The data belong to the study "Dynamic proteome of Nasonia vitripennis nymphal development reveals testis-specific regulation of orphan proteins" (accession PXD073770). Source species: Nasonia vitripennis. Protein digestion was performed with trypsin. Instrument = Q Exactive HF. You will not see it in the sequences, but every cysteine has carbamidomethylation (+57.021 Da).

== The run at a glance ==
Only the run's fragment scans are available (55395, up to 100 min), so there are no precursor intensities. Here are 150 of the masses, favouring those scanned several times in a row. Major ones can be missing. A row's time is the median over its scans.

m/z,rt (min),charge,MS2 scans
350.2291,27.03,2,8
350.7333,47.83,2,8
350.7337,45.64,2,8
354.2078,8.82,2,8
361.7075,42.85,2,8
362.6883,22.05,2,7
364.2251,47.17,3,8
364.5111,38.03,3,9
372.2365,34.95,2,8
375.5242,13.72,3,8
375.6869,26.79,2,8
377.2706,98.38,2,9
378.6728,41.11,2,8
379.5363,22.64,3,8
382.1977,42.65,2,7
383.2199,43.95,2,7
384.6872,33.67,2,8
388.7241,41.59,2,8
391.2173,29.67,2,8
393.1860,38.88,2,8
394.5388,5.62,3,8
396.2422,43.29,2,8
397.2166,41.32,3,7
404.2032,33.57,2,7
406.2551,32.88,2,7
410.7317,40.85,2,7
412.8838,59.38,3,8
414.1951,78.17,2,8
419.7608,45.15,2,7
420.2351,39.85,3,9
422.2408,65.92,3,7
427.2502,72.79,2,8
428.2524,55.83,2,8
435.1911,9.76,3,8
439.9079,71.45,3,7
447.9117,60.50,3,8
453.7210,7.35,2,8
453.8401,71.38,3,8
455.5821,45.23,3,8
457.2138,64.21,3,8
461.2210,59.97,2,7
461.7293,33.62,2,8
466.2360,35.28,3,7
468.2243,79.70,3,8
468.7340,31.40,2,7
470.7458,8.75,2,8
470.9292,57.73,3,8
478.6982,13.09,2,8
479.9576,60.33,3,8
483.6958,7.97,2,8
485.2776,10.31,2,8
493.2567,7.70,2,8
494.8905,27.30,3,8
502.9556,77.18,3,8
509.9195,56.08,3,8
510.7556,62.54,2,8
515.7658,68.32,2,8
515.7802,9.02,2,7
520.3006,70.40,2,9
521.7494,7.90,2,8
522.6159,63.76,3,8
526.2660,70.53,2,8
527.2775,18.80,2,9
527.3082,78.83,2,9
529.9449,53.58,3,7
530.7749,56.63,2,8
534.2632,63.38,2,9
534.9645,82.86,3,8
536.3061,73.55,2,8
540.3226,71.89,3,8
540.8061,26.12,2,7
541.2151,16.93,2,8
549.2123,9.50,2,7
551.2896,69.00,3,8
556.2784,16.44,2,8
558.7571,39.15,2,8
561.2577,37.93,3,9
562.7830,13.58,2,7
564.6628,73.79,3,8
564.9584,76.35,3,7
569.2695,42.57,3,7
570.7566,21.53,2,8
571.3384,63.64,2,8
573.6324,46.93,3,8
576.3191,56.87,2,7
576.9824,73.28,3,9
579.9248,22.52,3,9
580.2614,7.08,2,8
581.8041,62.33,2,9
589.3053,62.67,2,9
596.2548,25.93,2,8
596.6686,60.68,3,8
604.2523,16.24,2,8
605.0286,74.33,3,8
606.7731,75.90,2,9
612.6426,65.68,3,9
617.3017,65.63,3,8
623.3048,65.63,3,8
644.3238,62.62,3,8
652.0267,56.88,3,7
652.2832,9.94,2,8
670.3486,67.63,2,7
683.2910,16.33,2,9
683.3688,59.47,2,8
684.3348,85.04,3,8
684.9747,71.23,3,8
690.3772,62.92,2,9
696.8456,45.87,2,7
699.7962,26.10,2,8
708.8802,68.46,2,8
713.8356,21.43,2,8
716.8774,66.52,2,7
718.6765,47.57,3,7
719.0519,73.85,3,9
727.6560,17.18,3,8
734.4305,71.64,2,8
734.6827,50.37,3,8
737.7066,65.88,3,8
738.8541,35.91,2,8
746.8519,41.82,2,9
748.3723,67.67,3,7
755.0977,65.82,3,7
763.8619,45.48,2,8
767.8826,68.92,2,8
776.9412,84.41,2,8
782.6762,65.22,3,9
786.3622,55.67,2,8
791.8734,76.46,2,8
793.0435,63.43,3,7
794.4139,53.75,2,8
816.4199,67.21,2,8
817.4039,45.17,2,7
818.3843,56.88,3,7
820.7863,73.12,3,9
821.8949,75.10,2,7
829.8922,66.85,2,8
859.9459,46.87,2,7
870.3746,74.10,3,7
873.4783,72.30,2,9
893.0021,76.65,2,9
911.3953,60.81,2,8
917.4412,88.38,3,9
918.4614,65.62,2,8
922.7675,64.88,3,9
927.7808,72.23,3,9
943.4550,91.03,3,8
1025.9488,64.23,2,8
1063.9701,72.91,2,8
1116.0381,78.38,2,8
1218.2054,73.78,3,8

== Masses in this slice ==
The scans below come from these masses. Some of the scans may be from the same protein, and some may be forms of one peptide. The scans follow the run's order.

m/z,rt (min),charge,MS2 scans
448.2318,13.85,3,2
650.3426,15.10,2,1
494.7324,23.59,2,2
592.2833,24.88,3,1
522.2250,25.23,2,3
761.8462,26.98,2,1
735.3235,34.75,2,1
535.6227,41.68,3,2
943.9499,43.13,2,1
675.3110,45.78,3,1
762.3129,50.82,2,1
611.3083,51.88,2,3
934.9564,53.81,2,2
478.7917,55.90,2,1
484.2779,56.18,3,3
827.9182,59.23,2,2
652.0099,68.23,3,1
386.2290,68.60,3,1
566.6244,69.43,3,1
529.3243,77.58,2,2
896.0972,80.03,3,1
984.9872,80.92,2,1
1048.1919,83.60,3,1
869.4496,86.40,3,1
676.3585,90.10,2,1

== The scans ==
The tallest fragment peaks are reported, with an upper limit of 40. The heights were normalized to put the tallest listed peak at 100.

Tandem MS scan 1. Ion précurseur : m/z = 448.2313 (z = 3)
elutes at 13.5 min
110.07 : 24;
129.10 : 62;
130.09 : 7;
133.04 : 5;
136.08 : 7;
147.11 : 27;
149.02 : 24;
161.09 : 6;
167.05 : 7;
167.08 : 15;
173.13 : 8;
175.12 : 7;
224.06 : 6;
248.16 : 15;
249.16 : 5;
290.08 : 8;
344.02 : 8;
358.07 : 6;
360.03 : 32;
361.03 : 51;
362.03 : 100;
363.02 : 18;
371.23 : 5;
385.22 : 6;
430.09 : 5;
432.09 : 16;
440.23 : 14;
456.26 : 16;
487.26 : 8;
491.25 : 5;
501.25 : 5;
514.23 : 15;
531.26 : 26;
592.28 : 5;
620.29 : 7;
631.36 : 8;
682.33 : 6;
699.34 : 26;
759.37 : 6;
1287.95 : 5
Leading candidate: KLECIDQAHTK
Probability: 0.99
Protein: Uncharacterized protein (A0A7M7HES1)
Annotated peaks: 110.07 imm. H, 129.10 y1-18, 130.09 y1-17, 133.04 imm. C(cam), 147.11 y1, 248.16 y2, 371.23 b3, 385.22 y3, 456.26 y4, 514.23 b4-17, 531.26 b4, 699.34 y6, 759.37 b6

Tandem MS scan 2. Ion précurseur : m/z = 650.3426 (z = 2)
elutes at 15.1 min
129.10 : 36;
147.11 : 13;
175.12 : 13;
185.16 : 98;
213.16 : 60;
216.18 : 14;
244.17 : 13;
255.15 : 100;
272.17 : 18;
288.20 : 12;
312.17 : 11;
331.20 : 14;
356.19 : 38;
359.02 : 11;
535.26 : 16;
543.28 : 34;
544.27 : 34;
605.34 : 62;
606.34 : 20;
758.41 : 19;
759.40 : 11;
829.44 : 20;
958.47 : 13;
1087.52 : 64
Leading candidate: LVEEASKPDSPK
Probability: 0.99
Protein: Uncharacterized protein (A0A7M7H262)
Annotated peaks: 129.10 y1-18, 147.11 y1, 185.16 a2, 213.16 b2, 244.17 y2, 331.20 y3, 535.26 y10-18^2, 543.28 y5, 544.27 y10^2, 758.41 y7, 829.44 y8, 958.47 y9, 1087.52 y10

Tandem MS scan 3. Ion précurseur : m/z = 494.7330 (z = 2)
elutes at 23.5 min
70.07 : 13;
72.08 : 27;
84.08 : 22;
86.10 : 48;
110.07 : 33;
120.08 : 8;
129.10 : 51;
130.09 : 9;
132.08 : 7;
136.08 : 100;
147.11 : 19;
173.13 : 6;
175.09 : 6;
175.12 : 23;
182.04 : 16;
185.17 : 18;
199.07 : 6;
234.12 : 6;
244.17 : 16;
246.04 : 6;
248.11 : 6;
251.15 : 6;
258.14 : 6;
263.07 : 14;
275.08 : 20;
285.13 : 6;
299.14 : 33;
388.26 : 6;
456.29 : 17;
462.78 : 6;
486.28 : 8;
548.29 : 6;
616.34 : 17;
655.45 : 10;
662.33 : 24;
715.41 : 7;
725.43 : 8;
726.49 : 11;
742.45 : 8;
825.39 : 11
Leading candidate: YYNCLQK
Probability: 0.99
Protein: Uncharacterized protein (103317195, A0A7M7H7H4)
Annotated peaks: 84.08 imm. K-17, 86.10 imm. L/I, 129.10 y1-18, 130.09 y1-17, 136.08 imm. Y, 147.11 y1, 258.14 y2-17, 299.14 a2, 388.26 y3, 548.29 y4, 662.33 y5, 825.39 y6

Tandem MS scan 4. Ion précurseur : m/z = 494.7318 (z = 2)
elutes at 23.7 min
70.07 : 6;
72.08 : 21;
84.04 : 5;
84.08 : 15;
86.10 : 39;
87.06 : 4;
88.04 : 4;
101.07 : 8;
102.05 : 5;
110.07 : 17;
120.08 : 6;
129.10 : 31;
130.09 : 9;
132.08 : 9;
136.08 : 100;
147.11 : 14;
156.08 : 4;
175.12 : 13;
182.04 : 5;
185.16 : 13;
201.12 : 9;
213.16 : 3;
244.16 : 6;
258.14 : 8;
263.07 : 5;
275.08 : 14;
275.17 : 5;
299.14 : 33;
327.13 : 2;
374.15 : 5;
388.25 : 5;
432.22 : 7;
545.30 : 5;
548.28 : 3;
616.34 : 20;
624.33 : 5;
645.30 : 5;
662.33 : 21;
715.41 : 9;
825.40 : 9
Same precursor as scan 3 and at about the same time. The peaks in common include scan 3's y1, y3, y4, y5 and y6.
Leading candidate: YYNCLQK
Probability: 0.99
Protein: Uncharacterized protein (103317195, A0A7M7H7H4)
Annotated peaks: 84.04 imm. Q-17, 84.08 imm. K-17, 86.10 imm. L/I, 87.06 imm. N, 101.07 imm. Q, 129.10 y1-18, 130.09 y1-17, 136.08 imm. Y, 147.11 y1, 258.14 y2-17, 275.08 int(NC), 275.17 y2, 299.14 a2, 327.13 b2, 388.25 y3, 548.28 y4, 645.30 y5-17, 662.33 y5, 825.40 y6

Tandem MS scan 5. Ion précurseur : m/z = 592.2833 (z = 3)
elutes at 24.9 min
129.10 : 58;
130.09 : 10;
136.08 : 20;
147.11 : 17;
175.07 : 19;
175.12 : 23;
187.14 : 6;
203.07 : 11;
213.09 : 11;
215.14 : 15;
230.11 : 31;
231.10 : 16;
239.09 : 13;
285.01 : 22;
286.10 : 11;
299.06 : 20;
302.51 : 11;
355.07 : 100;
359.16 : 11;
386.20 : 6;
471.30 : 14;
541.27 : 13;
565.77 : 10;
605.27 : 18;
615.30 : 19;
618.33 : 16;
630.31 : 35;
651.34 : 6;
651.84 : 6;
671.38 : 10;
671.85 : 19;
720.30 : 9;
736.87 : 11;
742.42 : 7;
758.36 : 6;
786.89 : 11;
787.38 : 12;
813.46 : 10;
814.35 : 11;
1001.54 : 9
Leading candidate: DSTEIVDEKQPEEQK
Probability: 0.99
Protein: Cytochrome P450 (100113546, A0A7M6UVI7)
Annotated peaks: 129.10 y1-18, 130.09 y1-17, 147.11 y1, 175.07 a2, 203.07 b2, 286.10 b3-18, 386.20 y3-18, 565.77 y9^2, 615.30 y10^2, 630.31 y5, 671.85 y11^2, 758.36 y6, 786.89 y13^2
Likely interfering peptide: TQEIGTAASTAAAEPAKR (3+), giving 175.12 y1, 230.11 b2, 359.16 b3, 471.30 y4, 671.38 y6, 742.42 y7, 813.46 y8, 1001.54 y10

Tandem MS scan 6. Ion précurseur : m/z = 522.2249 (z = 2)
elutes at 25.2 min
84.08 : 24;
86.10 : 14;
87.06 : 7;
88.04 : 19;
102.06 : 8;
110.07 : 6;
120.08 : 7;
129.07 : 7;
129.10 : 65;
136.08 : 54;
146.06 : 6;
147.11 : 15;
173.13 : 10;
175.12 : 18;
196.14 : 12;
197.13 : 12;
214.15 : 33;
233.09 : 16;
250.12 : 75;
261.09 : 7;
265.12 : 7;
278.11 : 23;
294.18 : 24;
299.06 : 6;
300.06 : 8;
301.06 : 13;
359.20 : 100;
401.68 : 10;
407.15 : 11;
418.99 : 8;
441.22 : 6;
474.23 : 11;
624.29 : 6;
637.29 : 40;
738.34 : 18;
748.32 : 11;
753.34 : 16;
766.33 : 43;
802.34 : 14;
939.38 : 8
Leading candidate: not identified

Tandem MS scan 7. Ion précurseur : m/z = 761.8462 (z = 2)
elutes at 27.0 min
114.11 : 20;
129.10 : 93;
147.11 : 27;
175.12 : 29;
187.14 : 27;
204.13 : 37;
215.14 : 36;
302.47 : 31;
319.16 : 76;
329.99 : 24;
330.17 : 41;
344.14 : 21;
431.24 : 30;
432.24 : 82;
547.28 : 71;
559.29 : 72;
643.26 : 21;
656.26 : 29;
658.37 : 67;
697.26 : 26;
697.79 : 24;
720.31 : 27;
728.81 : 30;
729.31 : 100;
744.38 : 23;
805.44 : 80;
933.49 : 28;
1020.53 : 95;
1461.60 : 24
Leading candidate: DSDGQSQFVQQQR
Probability: 0.99
Protein: CHK kinase-like domain-containing protein (100677982, A0A7M7IMD4)
Annotated peaks: 175.12 y1, 431.24 y3, 559.29 y4, 658.37 y5, 805.44 y6, 933.49 y7, 1020.53 y8

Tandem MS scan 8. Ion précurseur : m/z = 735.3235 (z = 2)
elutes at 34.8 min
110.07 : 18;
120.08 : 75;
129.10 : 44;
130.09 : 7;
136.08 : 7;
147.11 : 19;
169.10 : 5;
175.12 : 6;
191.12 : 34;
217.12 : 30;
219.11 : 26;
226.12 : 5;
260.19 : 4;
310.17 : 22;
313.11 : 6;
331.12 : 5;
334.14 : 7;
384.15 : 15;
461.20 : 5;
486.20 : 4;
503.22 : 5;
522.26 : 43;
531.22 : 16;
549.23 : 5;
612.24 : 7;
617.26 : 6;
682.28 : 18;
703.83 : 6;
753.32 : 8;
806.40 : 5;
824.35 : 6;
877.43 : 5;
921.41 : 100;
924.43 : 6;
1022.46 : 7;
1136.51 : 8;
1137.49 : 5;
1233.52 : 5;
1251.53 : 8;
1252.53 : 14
Leading candidate: FADGGTPAACPDYK
Probability: 0.99
Protein: Uncharacterized protein (A0A7M7HES1)
Annotated peaks: 120.08 imm. F, 129.10 y1-18, 130.09 y1-17, 136.08 imm. Y, 147.11 y1, 169.10 int(PA), 191.12 a2, 219.11 b2, 310.17 y2, 334.14 b3, 461.20 y8^2, 503.22 y9-17^2, 522.26 y4, 531.22 b6-18, 549.23 b6, 612.24 int(PAACPD), 617.26 y12-18^2, 682.28 y5, 753.32 y6, 921.41 y8, 1022.46 y9, 1136.51 y11, 1233.52 y12-18, 1251.53 y12

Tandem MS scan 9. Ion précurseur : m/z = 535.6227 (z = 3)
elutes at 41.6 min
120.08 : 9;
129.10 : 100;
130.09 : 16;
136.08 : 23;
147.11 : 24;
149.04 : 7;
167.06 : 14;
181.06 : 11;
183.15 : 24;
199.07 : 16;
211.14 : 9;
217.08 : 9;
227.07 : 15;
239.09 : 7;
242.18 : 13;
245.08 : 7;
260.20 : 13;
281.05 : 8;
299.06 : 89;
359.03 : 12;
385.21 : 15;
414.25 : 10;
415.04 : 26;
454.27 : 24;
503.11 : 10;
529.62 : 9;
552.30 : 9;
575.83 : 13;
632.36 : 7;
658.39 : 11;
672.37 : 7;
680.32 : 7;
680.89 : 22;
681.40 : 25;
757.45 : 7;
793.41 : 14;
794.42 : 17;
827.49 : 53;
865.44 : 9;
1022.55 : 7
Leading candidate: none found

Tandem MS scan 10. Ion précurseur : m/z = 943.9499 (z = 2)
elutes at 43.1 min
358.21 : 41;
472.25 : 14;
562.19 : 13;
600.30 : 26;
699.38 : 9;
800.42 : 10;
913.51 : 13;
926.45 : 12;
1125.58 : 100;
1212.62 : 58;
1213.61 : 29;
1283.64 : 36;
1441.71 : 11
Leading candidate: IDCGSAASPDLTVQNPGGK
Probability: 0.99
Protein: Ubiquitin-like modifier-activating enzyme ATG7 (A0A7M7QXX2)
Annotated peaks: 358.21 y4, 472.25 y5, 600.30 y6, 699.38 y7, 800.42 y8, 913.51 y9, 1125.58 y11, 1212.62 y12, 1283.64 y13, 1441.71 y15

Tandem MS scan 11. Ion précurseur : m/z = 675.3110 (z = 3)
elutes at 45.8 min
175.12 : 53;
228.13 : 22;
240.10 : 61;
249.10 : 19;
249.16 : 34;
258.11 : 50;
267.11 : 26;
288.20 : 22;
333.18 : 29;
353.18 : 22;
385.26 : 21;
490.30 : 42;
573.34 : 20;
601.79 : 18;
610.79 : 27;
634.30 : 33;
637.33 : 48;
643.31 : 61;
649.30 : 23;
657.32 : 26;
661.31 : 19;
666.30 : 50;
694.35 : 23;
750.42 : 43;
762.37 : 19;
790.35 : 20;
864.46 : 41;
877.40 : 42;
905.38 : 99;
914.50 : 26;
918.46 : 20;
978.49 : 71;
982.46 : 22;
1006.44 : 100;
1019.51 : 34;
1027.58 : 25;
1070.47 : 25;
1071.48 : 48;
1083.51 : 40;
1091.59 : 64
Leading candidate: YVRDDLDEIDENDVGEK
Probability: 0.99
Protein: Cytochrome P450 (100113546, A0A7M6UVI7)
Annotated peaks: 333.18 y3, 643.31 y6-18, 649.30 b5, 661.31 y6, 762.37 b6, 790.35 y7, 877.40 b7, 905.38 y8, 1006.44 b8
Likely interfering peptide: EQLNNLM[Oxidation]TTLR (2+), giving 175.12 y1, 258.11 b2, 288.20 y2, 490.30 y4, 637.33 y5, 750.42 y6, 864.46 y7, 978.49 y8

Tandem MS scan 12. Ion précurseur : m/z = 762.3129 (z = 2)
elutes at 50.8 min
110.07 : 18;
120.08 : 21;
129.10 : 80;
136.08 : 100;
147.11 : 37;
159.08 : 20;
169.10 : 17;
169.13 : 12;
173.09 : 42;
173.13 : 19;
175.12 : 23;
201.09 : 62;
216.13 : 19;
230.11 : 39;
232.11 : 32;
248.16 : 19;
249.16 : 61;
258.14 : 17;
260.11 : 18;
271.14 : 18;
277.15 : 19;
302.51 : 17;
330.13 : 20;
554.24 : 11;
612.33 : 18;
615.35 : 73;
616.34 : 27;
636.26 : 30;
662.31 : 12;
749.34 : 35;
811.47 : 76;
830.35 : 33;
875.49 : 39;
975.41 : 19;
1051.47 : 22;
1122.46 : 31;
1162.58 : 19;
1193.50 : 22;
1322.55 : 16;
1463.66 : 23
Leading candidate: AEEAYEFEDYEK as its M+1 isotope
Probability: 0.99
Protein: Uncharacterized protein (A0A7M7H262)
Annotated peaks: 120.08 imm. F, 129.10 y1-18, 136.08 imm. Y, 147.11 y1, 173.09 a2, 201.09 b2, 258.14 y2-18, 330.13 b3, 554.24 y4, 830.35 y6, 1122.46 y8, 1193.50 y9, 1322.55 y10

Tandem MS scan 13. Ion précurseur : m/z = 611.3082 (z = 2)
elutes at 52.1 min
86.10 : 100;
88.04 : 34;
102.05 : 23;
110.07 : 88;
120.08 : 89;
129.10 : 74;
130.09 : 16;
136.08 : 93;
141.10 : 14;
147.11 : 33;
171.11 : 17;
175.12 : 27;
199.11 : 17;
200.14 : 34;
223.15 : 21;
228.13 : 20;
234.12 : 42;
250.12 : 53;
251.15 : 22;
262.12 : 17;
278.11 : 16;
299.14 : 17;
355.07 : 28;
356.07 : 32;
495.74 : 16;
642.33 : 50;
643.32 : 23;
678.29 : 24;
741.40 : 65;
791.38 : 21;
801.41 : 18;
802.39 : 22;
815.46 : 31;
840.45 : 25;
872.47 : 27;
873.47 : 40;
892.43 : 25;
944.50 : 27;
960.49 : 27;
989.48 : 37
Leading candidate: NYEDAIQQLK
Probability: 0.90
Protein: Uncharacterized protein (A0A7M7H262)
Annotated peaks: 86.10 imm. L/I, 88.04 imm. D, 102.05 imm. E, 129.10 y1-18, 130.09 y1-17, 136.08 imm. Y, 147.11 y1, 250.12 a2, 278.11 b2, 815.46 y7, 944.50 y8
Likely interfering peptide: KGEPVMVVPTISDEEAK (3+), giving 642.33 b6, 678.29 y6, 741.40 b7, 791.38 y7, 892.43 y8, 989.48 y9

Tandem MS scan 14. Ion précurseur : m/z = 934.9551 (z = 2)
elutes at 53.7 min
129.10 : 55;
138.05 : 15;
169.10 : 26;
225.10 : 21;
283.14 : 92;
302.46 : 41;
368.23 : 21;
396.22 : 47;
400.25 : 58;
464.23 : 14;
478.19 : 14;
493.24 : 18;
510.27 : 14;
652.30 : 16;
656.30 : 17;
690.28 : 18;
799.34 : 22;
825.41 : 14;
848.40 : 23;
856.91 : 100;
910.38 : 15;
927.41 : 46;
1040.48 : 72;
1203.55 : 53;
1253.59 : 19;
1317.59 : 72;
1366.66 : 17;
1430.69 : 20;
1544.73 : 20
Leading candidate: GVPANLNYIQM[Oxidation]STTTDK
Probability: 0.99
Protein: Bee-milk protein (100116091, A0A7M6UFA6)
Annotated peaks: 129.10 a2, 169.10 int(PA), 283.14 int(PAN), 396.22 int(PANL), 464.23 y4, 510.27 int(PANLN), 652.30 y6, 799.34 y7, 848.40 y15-17^2, 856.91 y15^2, 910.38 y8-17, 927.41 y8, 1040.48 y9, 1203.55 y10, 1253.59 y11-64, 1317.59 y11, 1430.69 y12, 1544.73 y13

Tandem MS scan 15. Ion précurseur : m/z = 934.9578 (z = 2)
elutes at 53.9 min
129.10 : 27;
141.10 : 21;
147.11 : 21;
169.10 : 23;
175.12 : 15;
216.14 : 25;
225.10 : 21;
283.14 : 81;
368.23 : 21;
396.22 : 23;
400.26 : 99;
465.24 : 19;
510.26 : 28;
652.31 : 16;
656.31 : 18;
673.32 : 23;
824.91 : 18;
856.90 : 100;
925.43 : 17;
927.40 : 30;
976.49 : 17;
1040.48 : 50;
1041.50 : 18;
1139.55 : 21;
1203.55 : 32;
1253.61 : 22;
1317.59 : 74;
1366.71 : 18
The same precursor as scan 14 and at about the same time. Shared peaks include that scan's y6, y8, y9, y10, y11 and y15^2.
Leading candidate: GVPANLNYIQM[Oxidation]STTTDK
Probability: 0.90
Protein: Bee-milk protein (100116091, A0A7M6UFA6)
Annotated peaks: 129.10 a2, 147.11 y1, 283.14 int(PAN), 396.22 int(PANL), 510.26 int(PANLN), 652.31 y6, 673.32 int(PANLNY), 824.91 y15-64^2, 856.90 y15^2, 927.40 y8, 976.49 y9-64, 1040.48 y9, 1139.55 y10-64, 1203.55 y10, 1317.59 y11

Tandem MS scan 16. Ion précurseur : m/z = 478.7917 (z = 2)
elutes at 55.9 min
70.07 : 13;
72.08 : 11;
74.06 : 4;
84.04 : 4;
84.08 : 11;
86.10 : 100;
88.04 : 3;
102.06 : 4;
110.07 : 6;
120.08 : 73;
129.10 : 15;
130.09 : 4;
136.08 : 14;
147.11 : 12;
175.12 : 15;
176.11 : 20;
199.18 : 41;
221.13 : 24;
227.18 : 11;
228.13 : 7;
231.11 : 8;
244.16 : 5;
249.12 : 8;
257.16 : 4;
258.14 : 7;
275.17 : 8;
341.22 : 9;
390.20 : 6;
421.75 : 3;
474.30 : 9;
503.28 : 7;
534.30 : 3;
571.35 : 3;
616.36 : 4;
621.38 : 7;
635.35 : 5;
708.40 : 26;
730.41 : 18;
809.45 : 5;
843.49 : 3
Leading candidate: IINLLDQK
Probability: 0.99
Protein: Uncharacterized protein (A0A7M7H262)
Annotated peaks: 84.04 imm. Q-17, 84.08 imm. K-17, 86.10 imm. L/I, 88.04 imm. D, 129.10 y1-18, 130.09 y1-17, 147.11 y1, 199.18 a2, 227.18 b2, 228.13 int(IN), 257.16 y2-18, 258.14 y2-17, 275.17 y2, 341.22 b3, 390.20 y3, 503.28 y4, 616.36 y5, 730.41 y6, 843.49 y7
Likely interfering peptide: FTSFSVIR (2+), giving 175.12 y1, 249.12 b2, 474.30 y4, 621.38 y5, 708.40 y6, 809.45 y7

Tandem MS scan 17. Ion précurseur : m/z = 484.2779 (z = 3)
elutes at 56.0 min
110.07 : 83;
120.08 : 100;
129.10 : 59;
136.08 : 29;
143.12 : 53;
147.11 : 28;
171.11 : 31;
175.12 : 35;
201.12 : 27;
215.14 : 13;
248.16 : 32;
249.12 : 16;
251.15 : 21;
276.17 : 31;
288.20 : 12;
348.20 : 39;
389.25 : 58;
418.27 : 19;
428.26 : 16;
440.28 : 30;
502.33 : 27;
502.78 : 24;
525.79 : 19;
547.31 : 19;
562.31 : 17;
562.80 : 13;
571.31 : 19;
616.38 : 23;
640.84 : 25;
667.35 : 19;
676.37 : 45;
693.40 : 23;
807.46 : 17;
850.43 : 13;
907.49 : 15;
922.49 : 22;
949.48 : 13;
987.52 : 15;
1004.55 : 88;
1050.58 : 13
Leading candidate: VPLHPGSFNLITR
Probability: 0.99
Protein: Bee-milk protein (100116091, A0A7M6UFA6)
Annotated peaks: 110.07 imm. H, 120.08 imm. F, 175.12 y1, 215.14 int(IT), 251.15 int(LH), 276.17 y2, 348.20 int(PLH), 389.25 y3, 502.33 y4, 502.78 y9^2, 562.31 y10-18^2, 562.80 y10-17^2, 571.31 y10^2, 616.38 y5, 907.49 y8, 949.48 b9, 987.52 y9-17, 1004.55 y9
Likely interfering peptide: VATEKDFLEAVTK (3+), giving 147.11 y1, 171.11 b2, 248.16 y2, 418.27 y4, 547.31 y5, 807.46 y7, 922.49 y8, 1050.58 y9

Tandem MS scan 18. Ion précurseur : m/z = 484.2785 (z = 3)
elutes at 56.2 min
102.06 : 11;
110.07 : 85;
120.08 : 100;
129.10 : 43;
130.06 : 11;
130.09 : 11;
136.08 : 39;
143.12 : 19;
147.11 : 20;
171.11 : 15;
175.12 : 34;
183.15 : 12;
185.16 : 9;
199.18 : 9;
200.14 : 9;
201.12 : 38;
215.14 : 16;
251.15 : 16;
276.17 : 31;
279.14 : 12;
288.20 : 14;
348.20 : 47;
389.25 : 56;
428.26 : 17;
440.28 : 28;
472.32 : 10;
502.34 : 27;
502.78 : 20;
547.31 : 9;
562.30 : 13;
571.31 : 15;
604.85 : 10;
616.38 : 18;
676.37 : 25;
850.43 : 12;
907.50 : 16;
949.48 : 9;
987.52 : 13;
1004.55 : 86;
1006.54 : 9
The same precursor as scan 17 and at about the same time. The peaks in common include that scan's y2, y3, y4, y5, y8, y9, y9^2 and y10^2.
Leading candidate: VPLHPGSFNLITR
Probability: 0.99
Protein: Bee-milk protein (100116091, A0A7M6UFA6)
Annotated peaks: 110.07 imm. H, 120.08 imm. F, 175.12 y1, 215.14 int(IT), 251.15 int(LH), 276.17 y2, 348.20 int(PLH), 389.25 y3, 502.34 y4, 502.78 y9^2, 562.30 y10-18^2, 571.31 y10^2, 616.38 y5, 676.37 y12^2, 907.50 y8, 949.48 b9, 987.52 y9-17, 1004.55 y9

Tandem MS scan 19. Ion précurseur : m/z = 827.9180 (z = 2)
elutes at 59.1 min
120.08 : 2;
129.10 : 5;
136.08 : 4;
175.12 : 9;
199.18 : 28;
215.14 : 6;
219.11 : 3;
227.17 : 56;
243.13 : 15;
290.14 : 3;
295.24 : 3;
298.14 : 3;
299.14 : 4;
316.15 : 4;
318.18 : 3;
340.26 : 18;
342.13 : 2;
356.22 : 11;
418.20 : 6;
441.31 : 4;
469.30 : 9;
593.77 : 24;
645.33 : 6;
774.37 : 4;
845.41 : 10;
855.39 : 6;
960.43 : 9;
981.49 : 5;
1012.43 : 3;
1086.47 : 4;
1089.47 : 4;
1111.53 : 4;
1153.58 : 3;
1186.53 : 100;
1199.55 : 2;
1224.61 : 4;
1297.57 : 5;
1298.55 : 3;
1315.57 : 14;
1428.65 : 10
Leading candidate: ILLEPEDAENIQDR
Probability: 0.99
Protein: Uncharacterized protein (A0A7M7H262)
Annotated peaks: 175.12 y1, 199.18 a2, 215.14 int(LE-28), 227.17 b2, 243.13 int(LE), 290.14 y2, 340.26 b3, 342.13 int(PED), 356.22 int(LLE), 418.20 y3, 441.31 a4, 469.30 b4, 593.77 y10^2, 645.33 y5, 774.37 y6, 845.41 y7, 960.43 y8, 1089.47 y9, 1186.53 y10, 1297.57 y11-18, 1298.55 y11-17, 1315.57 y11, 1428.65 y12

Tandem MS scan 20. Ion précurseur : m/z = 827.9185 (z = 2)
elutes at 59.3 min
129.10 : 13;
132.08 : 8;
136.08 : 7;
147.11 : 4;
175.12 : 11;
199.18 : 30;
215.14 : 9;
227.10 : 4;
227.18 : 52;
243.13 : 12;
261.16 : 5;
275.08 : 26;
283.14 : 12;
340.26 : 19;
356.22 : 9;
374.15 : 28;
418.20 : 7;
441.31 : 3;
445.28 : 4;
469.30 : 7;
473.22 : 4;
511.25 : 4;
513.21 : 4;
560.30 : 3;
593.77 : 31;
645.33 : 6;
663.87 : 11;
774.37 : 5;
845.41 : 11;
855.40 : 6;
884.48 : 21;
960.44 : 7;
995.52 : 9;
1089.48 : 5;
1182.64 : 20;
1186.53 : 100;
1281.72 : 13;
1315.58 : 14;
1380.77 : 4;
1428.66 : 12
Same precursor as scan 19 and at about the same time. The peaks in common include scan 19's y6, y7, y8, y9, y10, y10^2, y11 and y12.
Leading candidate: ILLEPEDAENIQDR
Probability: 0.99
Protein: Uncharacterized protein (A0A7M7H262)
Annotated peaks: 175.12 y1, 199.18 a2, 215.14 int(LE-28), 227.10 int(EP), 227.18 b2, 243.13 int(LE), 340.26 b3, 356.22 int(LLE), 418.20 y3, 441.31 a4, 469.30 b4, 593.77 y10^2, 645.33 y5, 774.37 y6, 845.41 y7, 960.44 y8, 1089.48 y9, 1186.53 y10, 1315.58 y11, 1428.66 y12
Likely interfering peptide: NCVVGIQPNIDAINK (2+), giving 147.11 y1, 261.16 y2, 275.08 b2, 374.15 b3, 445.28 y4, 473.22 b4, 560.30 y5, 884.48 y8, 1182.64 y11, 1281.72 y12

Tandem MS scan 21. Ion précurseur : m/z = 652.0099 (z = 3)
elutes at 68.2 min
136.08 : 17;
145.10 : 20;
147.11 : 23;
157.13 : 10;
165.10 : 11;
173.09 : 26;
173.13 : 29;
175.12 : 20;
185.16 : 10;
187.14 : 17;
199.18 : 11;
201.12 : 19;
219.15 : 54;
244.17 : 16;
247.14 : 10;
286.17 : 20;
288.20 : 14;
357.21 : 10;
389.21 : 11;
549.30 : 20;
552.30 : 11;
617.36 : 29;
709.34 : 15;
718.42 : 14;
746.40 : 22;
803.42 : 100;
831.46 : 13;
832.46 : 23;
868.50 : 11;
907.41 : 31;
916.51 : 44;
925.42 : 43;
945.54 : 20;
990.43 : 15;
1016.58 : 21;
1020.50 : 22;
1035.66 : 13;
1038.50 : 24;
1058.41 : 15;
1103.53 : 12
Leading candidate: ISLEHEDTILGESEIIR
Probability: 0.99
Protein: Uncharacterized protein (A0A7M7H262)
Annotated peaks: 173.13 a2, 175.12 y1, 201.12 b2, 288.20 y2, 617.36 y5, 746.40 y6, 803.42 y7, 907.41 b8-18, 916.51 y8, 925.42 b8, 1020.50 b9-18, 1038.50 b9

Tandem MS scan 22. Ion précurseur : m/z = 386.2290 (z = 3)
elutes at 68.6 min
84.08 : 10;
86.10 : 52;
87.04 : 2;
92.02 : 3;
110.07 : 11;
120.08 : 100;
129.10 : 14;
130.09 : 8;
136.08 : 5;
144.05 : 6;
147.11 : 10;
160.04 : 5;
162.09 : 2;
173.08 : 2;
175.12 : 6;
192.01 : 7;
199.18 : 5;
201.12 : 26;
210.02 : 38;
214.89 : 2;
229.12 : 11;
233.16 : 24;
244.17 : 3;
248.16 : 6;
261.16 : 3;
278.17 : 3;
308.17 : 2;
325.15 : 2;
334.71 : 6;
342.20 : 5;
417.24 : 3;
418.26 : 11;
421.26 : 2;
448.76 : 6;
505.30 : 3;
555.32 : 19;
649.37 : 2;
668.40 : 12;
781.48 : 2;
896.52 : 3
Leading candidate: FLDIIHGLTK
Probability: 0.99
Protein: Cytochrome P450 (100113546, A0A7M6UVI7)
Annotated peaks: 84.08 imm. K-17, 86.10 imm. L/I, 110.07 imm. H, 120.08 imm. F, 129.10 y1-18, 130.09 y1-17, 147.11 y1, 201.12 y4-17^2, 229.12 int(LD), 233.16 a2, 248.16 y2, 261.16 b2, 278.17 y5^2, 308.17 int(IHG), 334.71 y6^2, 342.20 int(LDI), 418.26 y4, 448.76 y8^2, 505.30 y9^2, 555.32 y5, 668.40 y6, 781.48 y7, 896.52 y8

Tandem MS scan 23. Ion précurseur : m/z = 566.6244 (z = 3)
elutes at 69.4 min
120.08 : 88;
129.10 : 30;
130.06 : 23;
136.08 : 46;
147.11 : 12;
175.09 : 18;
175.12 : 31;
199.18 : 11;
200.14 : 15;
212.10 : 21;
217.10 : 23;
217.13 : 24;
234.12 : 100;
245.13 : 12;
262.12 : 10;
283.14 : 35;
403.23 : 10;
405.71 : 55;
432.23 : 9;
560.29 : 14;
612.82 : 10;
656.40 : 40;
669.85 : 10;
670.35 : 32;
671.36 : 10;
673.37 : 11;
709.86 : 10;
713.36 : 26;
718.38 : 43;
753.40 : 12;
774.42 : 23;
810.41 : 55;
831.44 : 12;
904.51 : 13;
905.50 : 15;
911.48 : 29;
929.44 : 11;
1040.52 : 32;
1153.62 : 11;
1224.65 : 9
Leading candidate: no peptide assigned

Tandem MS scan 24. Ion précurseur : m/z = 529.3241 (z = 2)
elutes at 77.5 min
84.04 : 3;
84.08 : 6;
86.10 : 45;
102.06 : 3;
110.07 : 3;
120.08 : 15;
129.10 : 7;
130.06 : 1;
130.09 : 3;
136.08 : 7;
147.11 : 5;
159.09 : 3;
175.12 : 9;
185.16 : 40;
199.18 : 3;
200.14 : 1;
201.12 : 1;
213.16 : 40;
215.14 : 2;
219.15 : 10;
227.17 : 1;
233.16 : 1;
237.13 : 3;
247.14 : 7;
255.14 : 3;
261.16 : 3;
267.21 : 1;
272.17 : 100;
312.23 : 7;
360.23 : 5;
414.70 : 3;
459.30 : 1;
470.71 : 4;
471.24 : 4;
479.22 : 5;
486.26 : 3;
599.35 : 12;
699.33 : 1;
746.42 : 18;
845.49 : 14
Leading candidate: LVVFLVDPR
Probability: 0.99
Protein: Cytochrome P450 (100113546, A0A7M6UVI7)
Annotated peaks: 86.10 imm. L/I, 120.08 imm. F, 175.12 y1, 185.16 a2, 213.16 b2, 219.15 int(VF-28), 233.16 int(FL-28), 247.14 int(VF), 255.14 y2-17, 261.16 int(FL), 272.17 y2, 312.23 b3, 360.23 int(VFL), 459.30 b4, 486.26 y4, 599.35 y5, 746.42 y6, 845.49 y7

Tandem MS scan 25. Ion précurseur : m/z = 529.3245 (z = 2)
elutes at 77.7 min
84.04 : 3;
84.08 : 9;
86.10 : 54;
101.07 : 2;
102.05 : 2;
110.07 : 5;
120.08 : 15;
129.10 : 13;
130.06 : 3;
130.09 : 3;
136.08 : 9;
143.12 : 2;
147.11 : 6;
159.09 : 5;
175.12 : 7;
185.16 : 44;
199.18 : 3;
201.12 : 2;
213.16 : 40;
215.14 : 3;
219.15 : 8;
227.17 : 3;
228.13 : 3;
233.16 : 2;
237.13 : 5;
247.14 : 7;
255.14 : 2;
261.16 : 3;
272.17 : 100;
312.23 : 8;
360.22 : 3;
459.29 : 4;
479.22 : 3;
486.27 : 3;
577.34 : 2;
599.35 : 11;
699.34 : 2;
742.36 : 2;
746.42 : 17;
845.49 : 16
Same precursor as scan 24 and at about the same time. The peaks in common include scan 24's b3, b4, y1, y2, y4, y5, y6 and y7.
Leading candidate: LVVFLVDPR
Probability: 0.99
Protein: Cytochrome P450 (100113546, A0A7M6UVI7)
Annotated peaks: 86.10 imm. L/I, 120.08 imm. F, 175.12 y1, 185.16 a2, 213.16 b2, 219.15 int(VF-28), 233.16 int(FL-28), 247.14 int(VF), 255.14 y2-17, 261.16 int(FL), 272.17 y2, 312.23 b3, 360.22 int(VFL), 459.29 b4, 486.27 y4, 599.35 y5, 746.42 y6, 845.49 y7

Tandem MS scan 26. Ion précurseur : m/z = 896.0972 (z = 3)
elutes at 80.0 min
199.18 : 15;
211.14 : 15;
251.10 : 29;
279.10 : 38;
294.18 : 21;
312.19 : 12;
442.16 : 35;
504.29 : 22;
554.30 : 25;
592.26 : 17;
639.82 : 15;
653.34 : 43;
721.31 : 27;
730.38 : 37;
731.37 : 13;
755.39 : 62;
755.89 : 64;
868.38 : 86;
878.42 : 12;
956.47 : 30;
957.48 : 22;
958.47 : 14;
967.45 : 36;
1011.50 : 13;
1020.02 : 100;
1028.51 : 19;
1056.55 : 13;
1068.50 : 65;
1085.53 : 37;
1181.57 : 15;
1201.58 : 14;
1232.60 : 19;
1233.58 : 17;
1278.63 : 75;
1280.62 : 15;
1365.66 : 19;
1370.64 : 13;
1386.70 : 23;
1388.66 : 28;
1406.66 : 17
Leading candidate: LITHSM[Oxidation]DTLGFSSPITVFENSTDR as its M+2 isotope
Probability: 0.90
Protein: Uncharacterized protein (A0A7M7H262)
Annotated peaks: 199.18 a2, 211.14 int(PI), 294.18 int(PIT-18), 312.19 int(PIT), 592.26 y5, 639.82 y11^2, 721.31 y6, 868.38 y7, 967.45 y8, 1028.51 b9, 1068.50 y9, 1085.53 b10, 1181.57 y10, 1232.60 b11, 1278.63 y11, 1365.66 y12, 1388.66 b13-18, 1406.66 b13

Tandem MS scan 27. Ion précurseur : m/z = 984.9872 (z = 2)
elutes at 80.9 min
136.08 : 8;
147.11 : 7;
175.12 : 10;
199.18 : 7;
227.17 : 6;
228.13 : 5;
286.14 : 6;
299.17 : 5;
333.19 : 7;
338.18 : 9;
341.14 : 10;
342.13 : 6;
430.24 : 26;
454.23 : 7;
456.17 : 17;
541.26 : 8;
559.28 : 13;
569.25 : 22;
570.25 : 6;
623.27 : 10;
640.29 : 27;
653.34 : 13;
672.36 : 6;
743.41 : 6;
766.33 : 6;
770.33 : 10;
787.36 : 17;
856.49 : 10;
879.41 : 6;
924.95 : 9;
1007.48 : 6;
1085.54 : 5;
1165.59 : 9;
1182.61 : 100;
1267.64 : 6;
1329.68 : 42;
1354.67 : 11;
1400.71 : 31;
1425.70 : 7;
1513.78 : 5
Leading candidate: DPENLAFPNDLAIEPASR
Probability: 0.99
Protein: Bee-milk protein (100116091, A0A7M6UFA6)
Annotated peaks: 175.12 y1, 228.13 int(NL), 299.17 int(NLA), 333.19 y3, 341.14 int(PEN), 342.13 b3, 430.24 y4, 454.23 int(PENL), 456.17 b4, 541.26 a5, 559.28 y5, 569.25 b5, 623.27 b6-17, 640.29 b6, 743.41 y7, 770.33 b7-17, 787.36 b7, 856.49 y8, 1165.59 y11-17, 1182.61 y11, 1329.68 y12, 1400.71 y13
Likely interfering peptide: GTTGTQASFLQLFNGDGEK (2+), giving 147.11 y1, 766.33 y7, 879.41 y8, 1007.48 y9, 1425.70 y13

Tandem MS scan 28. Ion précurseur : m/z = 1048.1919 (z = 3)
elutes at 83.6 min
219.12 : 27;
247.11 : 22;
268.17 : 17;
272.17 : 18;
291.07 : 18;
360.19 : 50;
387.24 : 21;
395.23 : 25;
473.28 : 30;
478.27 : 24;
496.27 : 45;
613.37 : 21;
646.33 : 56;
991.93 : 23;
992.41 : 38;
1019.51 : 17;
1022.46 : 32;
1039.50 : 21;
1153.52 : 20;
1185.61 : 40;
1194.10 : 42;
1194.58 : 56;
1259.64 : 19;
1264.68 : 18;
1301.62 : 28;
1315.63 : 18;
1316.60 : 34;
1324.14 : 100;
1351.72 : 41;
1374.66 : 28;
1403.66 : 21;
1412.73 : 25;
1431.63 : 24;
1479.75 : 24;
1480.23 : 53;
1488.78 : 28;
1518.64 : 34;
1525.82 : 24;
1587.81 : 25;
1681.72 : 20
Leading candidate: SPPLTPYPSWEANDVHSTSNDVIISIFR
Probability: 0.90
Protein: Bee-milk protein (100116091, A0A7M6UFA6)
Annotated peaks: 395.23 b4, 473.28 y8-17^2, 478.27 b5-18, 496.27 b5, 1194.10 y21^2, 1264.68 y11, 1315.63 y23-17^2, 1324.14 y23^2, 1351.72 y12, 1374.66 y24^2, 1479.75 y26^2, 1480.23 y26^2 isotope, 1488.78 y13
Likely interfering peptide: TLQQVINLGEDGITPLEVR (2+), giving 613.37 y5, 1185.61 y11, 1412.73 y13, 1525.82 y14

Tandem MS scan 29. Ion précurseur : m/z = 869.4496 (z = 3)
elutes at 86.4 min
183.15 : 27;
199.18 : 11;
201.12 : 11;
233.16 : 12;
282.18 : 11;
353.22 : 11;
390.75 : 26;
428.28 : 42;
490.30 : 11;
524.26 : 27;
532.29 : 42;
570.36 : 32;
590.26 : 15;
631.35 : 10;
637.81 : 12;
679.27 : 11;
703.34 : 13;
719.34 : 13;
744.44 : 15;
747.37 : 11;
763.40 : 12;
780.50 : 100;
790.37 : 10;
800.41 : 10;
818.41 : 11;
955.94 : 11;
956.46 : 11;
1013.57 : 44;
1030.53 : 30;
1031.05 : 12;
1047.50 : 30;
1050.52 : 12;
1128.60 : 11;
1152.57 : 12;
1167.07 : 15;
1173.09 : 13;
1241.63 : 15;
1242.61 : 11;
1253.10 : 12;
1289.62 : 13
Leading candidate: not identified

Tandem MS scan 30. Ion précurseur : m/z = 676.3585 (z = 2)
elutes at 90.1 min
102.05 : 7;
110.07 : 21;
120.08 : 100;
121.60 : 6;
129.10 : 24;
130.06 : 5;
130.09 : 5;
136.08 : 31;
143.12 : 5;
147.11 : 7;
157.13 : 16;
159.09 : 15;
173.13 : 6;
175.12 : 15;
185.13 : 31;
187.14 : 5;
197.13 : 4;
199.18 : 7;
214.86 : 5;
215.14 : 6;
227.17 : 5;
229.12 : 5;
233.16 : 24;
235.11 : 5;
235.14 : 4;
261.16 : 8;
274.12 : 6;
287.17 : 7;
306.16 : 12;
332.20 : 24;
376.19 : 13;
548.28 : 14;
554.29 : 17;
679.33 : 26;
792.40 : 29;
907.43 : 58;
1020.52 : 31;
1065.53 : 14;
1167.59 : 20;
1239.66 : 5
Leading candidate: LAFLDLMLEMR
Probability: 0.99
Protein: Cytochrome P450 (100113546, A0A7M6UVI7)
Annotated peaks: 102.05 imm. E, 120.08 imm. F, 157.13 a2, 175.12 y1, 185.13 b2, 229.12 int(LD), 233.16 int(FL-28), 261.16 int(FL), 306.16 y2, 332.20 b3, 376.19 int(FLD), 548.28 y4, 679.33 y5, 792.40 y6, 907.43 y7, 1020.52 y8, 1167.59 y9

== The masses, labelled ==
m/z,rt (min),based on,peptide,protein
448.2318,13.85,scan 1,KLECIDQAHTK,Uncharacterized protein (A0A7M7HES1)
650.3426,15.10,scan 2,LVEEASKPDSPK,Uncharacterized protein (A0A7M7H262)
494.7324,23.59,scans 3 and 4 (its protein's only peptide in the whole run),YYNCLQK,Uncharacterized protein (A0A7M7H7H4) (rests on one peptide)
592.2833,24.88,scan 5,DSTEIVDEKQPEEQK,Cytochrome P450 (A0A7M6UVI7)
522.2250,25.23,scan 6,not assigned,-
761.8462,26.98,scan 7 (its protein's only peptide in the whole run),DSDGQSQFVQQQR,CHK kinase-like domain-containing protein (A0A7M7IMD4) (rests on one peptide)
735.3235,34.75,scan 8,FADGGTPAACPDYK,Uncharacterized protein (A0A7M7HES1)
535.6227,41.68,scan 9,not assigned,-
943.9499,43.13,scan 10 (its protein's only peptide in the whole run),IDCGSAASPDLTVQNPGGK,Ubiquitin-like modifier-activating enzyme ATG7 (A0A7M7QXX2) (rests on one peptide)
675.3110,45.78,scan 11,YVRDDLDEIDENDVGEK,Cytochrome P450 (A0A7M6UVI7)
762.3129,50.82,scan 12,AEEAYEFEDYEK as its M+1 isotope,Uncharacterized protein (A0A7M7H262)
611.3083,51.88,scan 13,NYEDAIQQLK,Uncharacterized protein (A0A7M7H262)
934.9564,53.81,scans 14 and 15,GVPANLNYIQM[Oxidation]STTTDK,Bee-milk protein (A0A7M6UFA6)
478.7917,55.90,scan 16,IINLLDQK,Uncharacterized protein (A0A7M7H262)
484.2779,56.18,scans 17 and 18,VPLHPGSFNLITR,Bee-milk protein (A0A7M6UFA6)
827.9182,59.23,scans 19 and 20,ILLEPEDAENIQDR,Uncharacterized protein (A0A7M7H262)
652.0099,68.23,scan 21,ISLEHEDTILGESEIIR,Uncharacterized protein (A0A7M7H262)
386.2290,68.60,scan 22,FLDIIHGLTK,Cytochrome P450 (A0A7M6UVI7)
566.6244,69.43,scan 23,not assigned,-
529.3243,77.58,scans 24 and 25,LVVFLVDPR,Cytochrome P450 (A0A7M6UVI7)
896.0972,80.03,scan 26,LITHSM[Oxidation]DTLGFSSPITVFENSTDR as its M+2 isotope,Uncharacterized protein (A0A7M7H262)
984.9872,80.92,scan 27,DPENLAFPNDLAIEPASR,Bee-milk protein (A0A7M6UFA6)
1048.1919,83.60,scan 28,SPPLTPYPSWEANDVHSTSNDVIISIFR,Bee-milk protein (A0A7M6UFA6)
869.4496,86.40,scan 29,not assigned,-
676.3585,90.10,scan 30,LAFLDLMLEMR,Cytochrome P450 (A0A7M6UVI7)

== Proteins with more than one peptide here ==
- Scans 1 and 8: 2 peptides of Uncharacterized protein (A0A7M7HES1). These scans cover residues 61-71 and 90-103 of its 163 residues.
- Scans 2, 12, 13, 16, 19, 20, 21 and 26: 7 peptides of Uncharacterized protein (A0A7M7H262). These scans cover residues 54-70, 322-335, 590-597, 637-648, 654-665, 856-865 and 1018-1041 of its 1044 residues.
- Scans 5, 11, 22, 24, 25 and 30: 5 peptides of Cytochrome P450 (100113546, A0A7M6UVI7). These scans cover residues 90-98, 248-257, 286-300, 303-319 and 322-332 of its 552 residues.
- Scans 14, 15, 17, 18, 27 and 28: 4 peptides of Bee-milk protein (100116091, A0A7M6UFA6). These scans cover residues 73-117 and 331-361 of its 400 residues.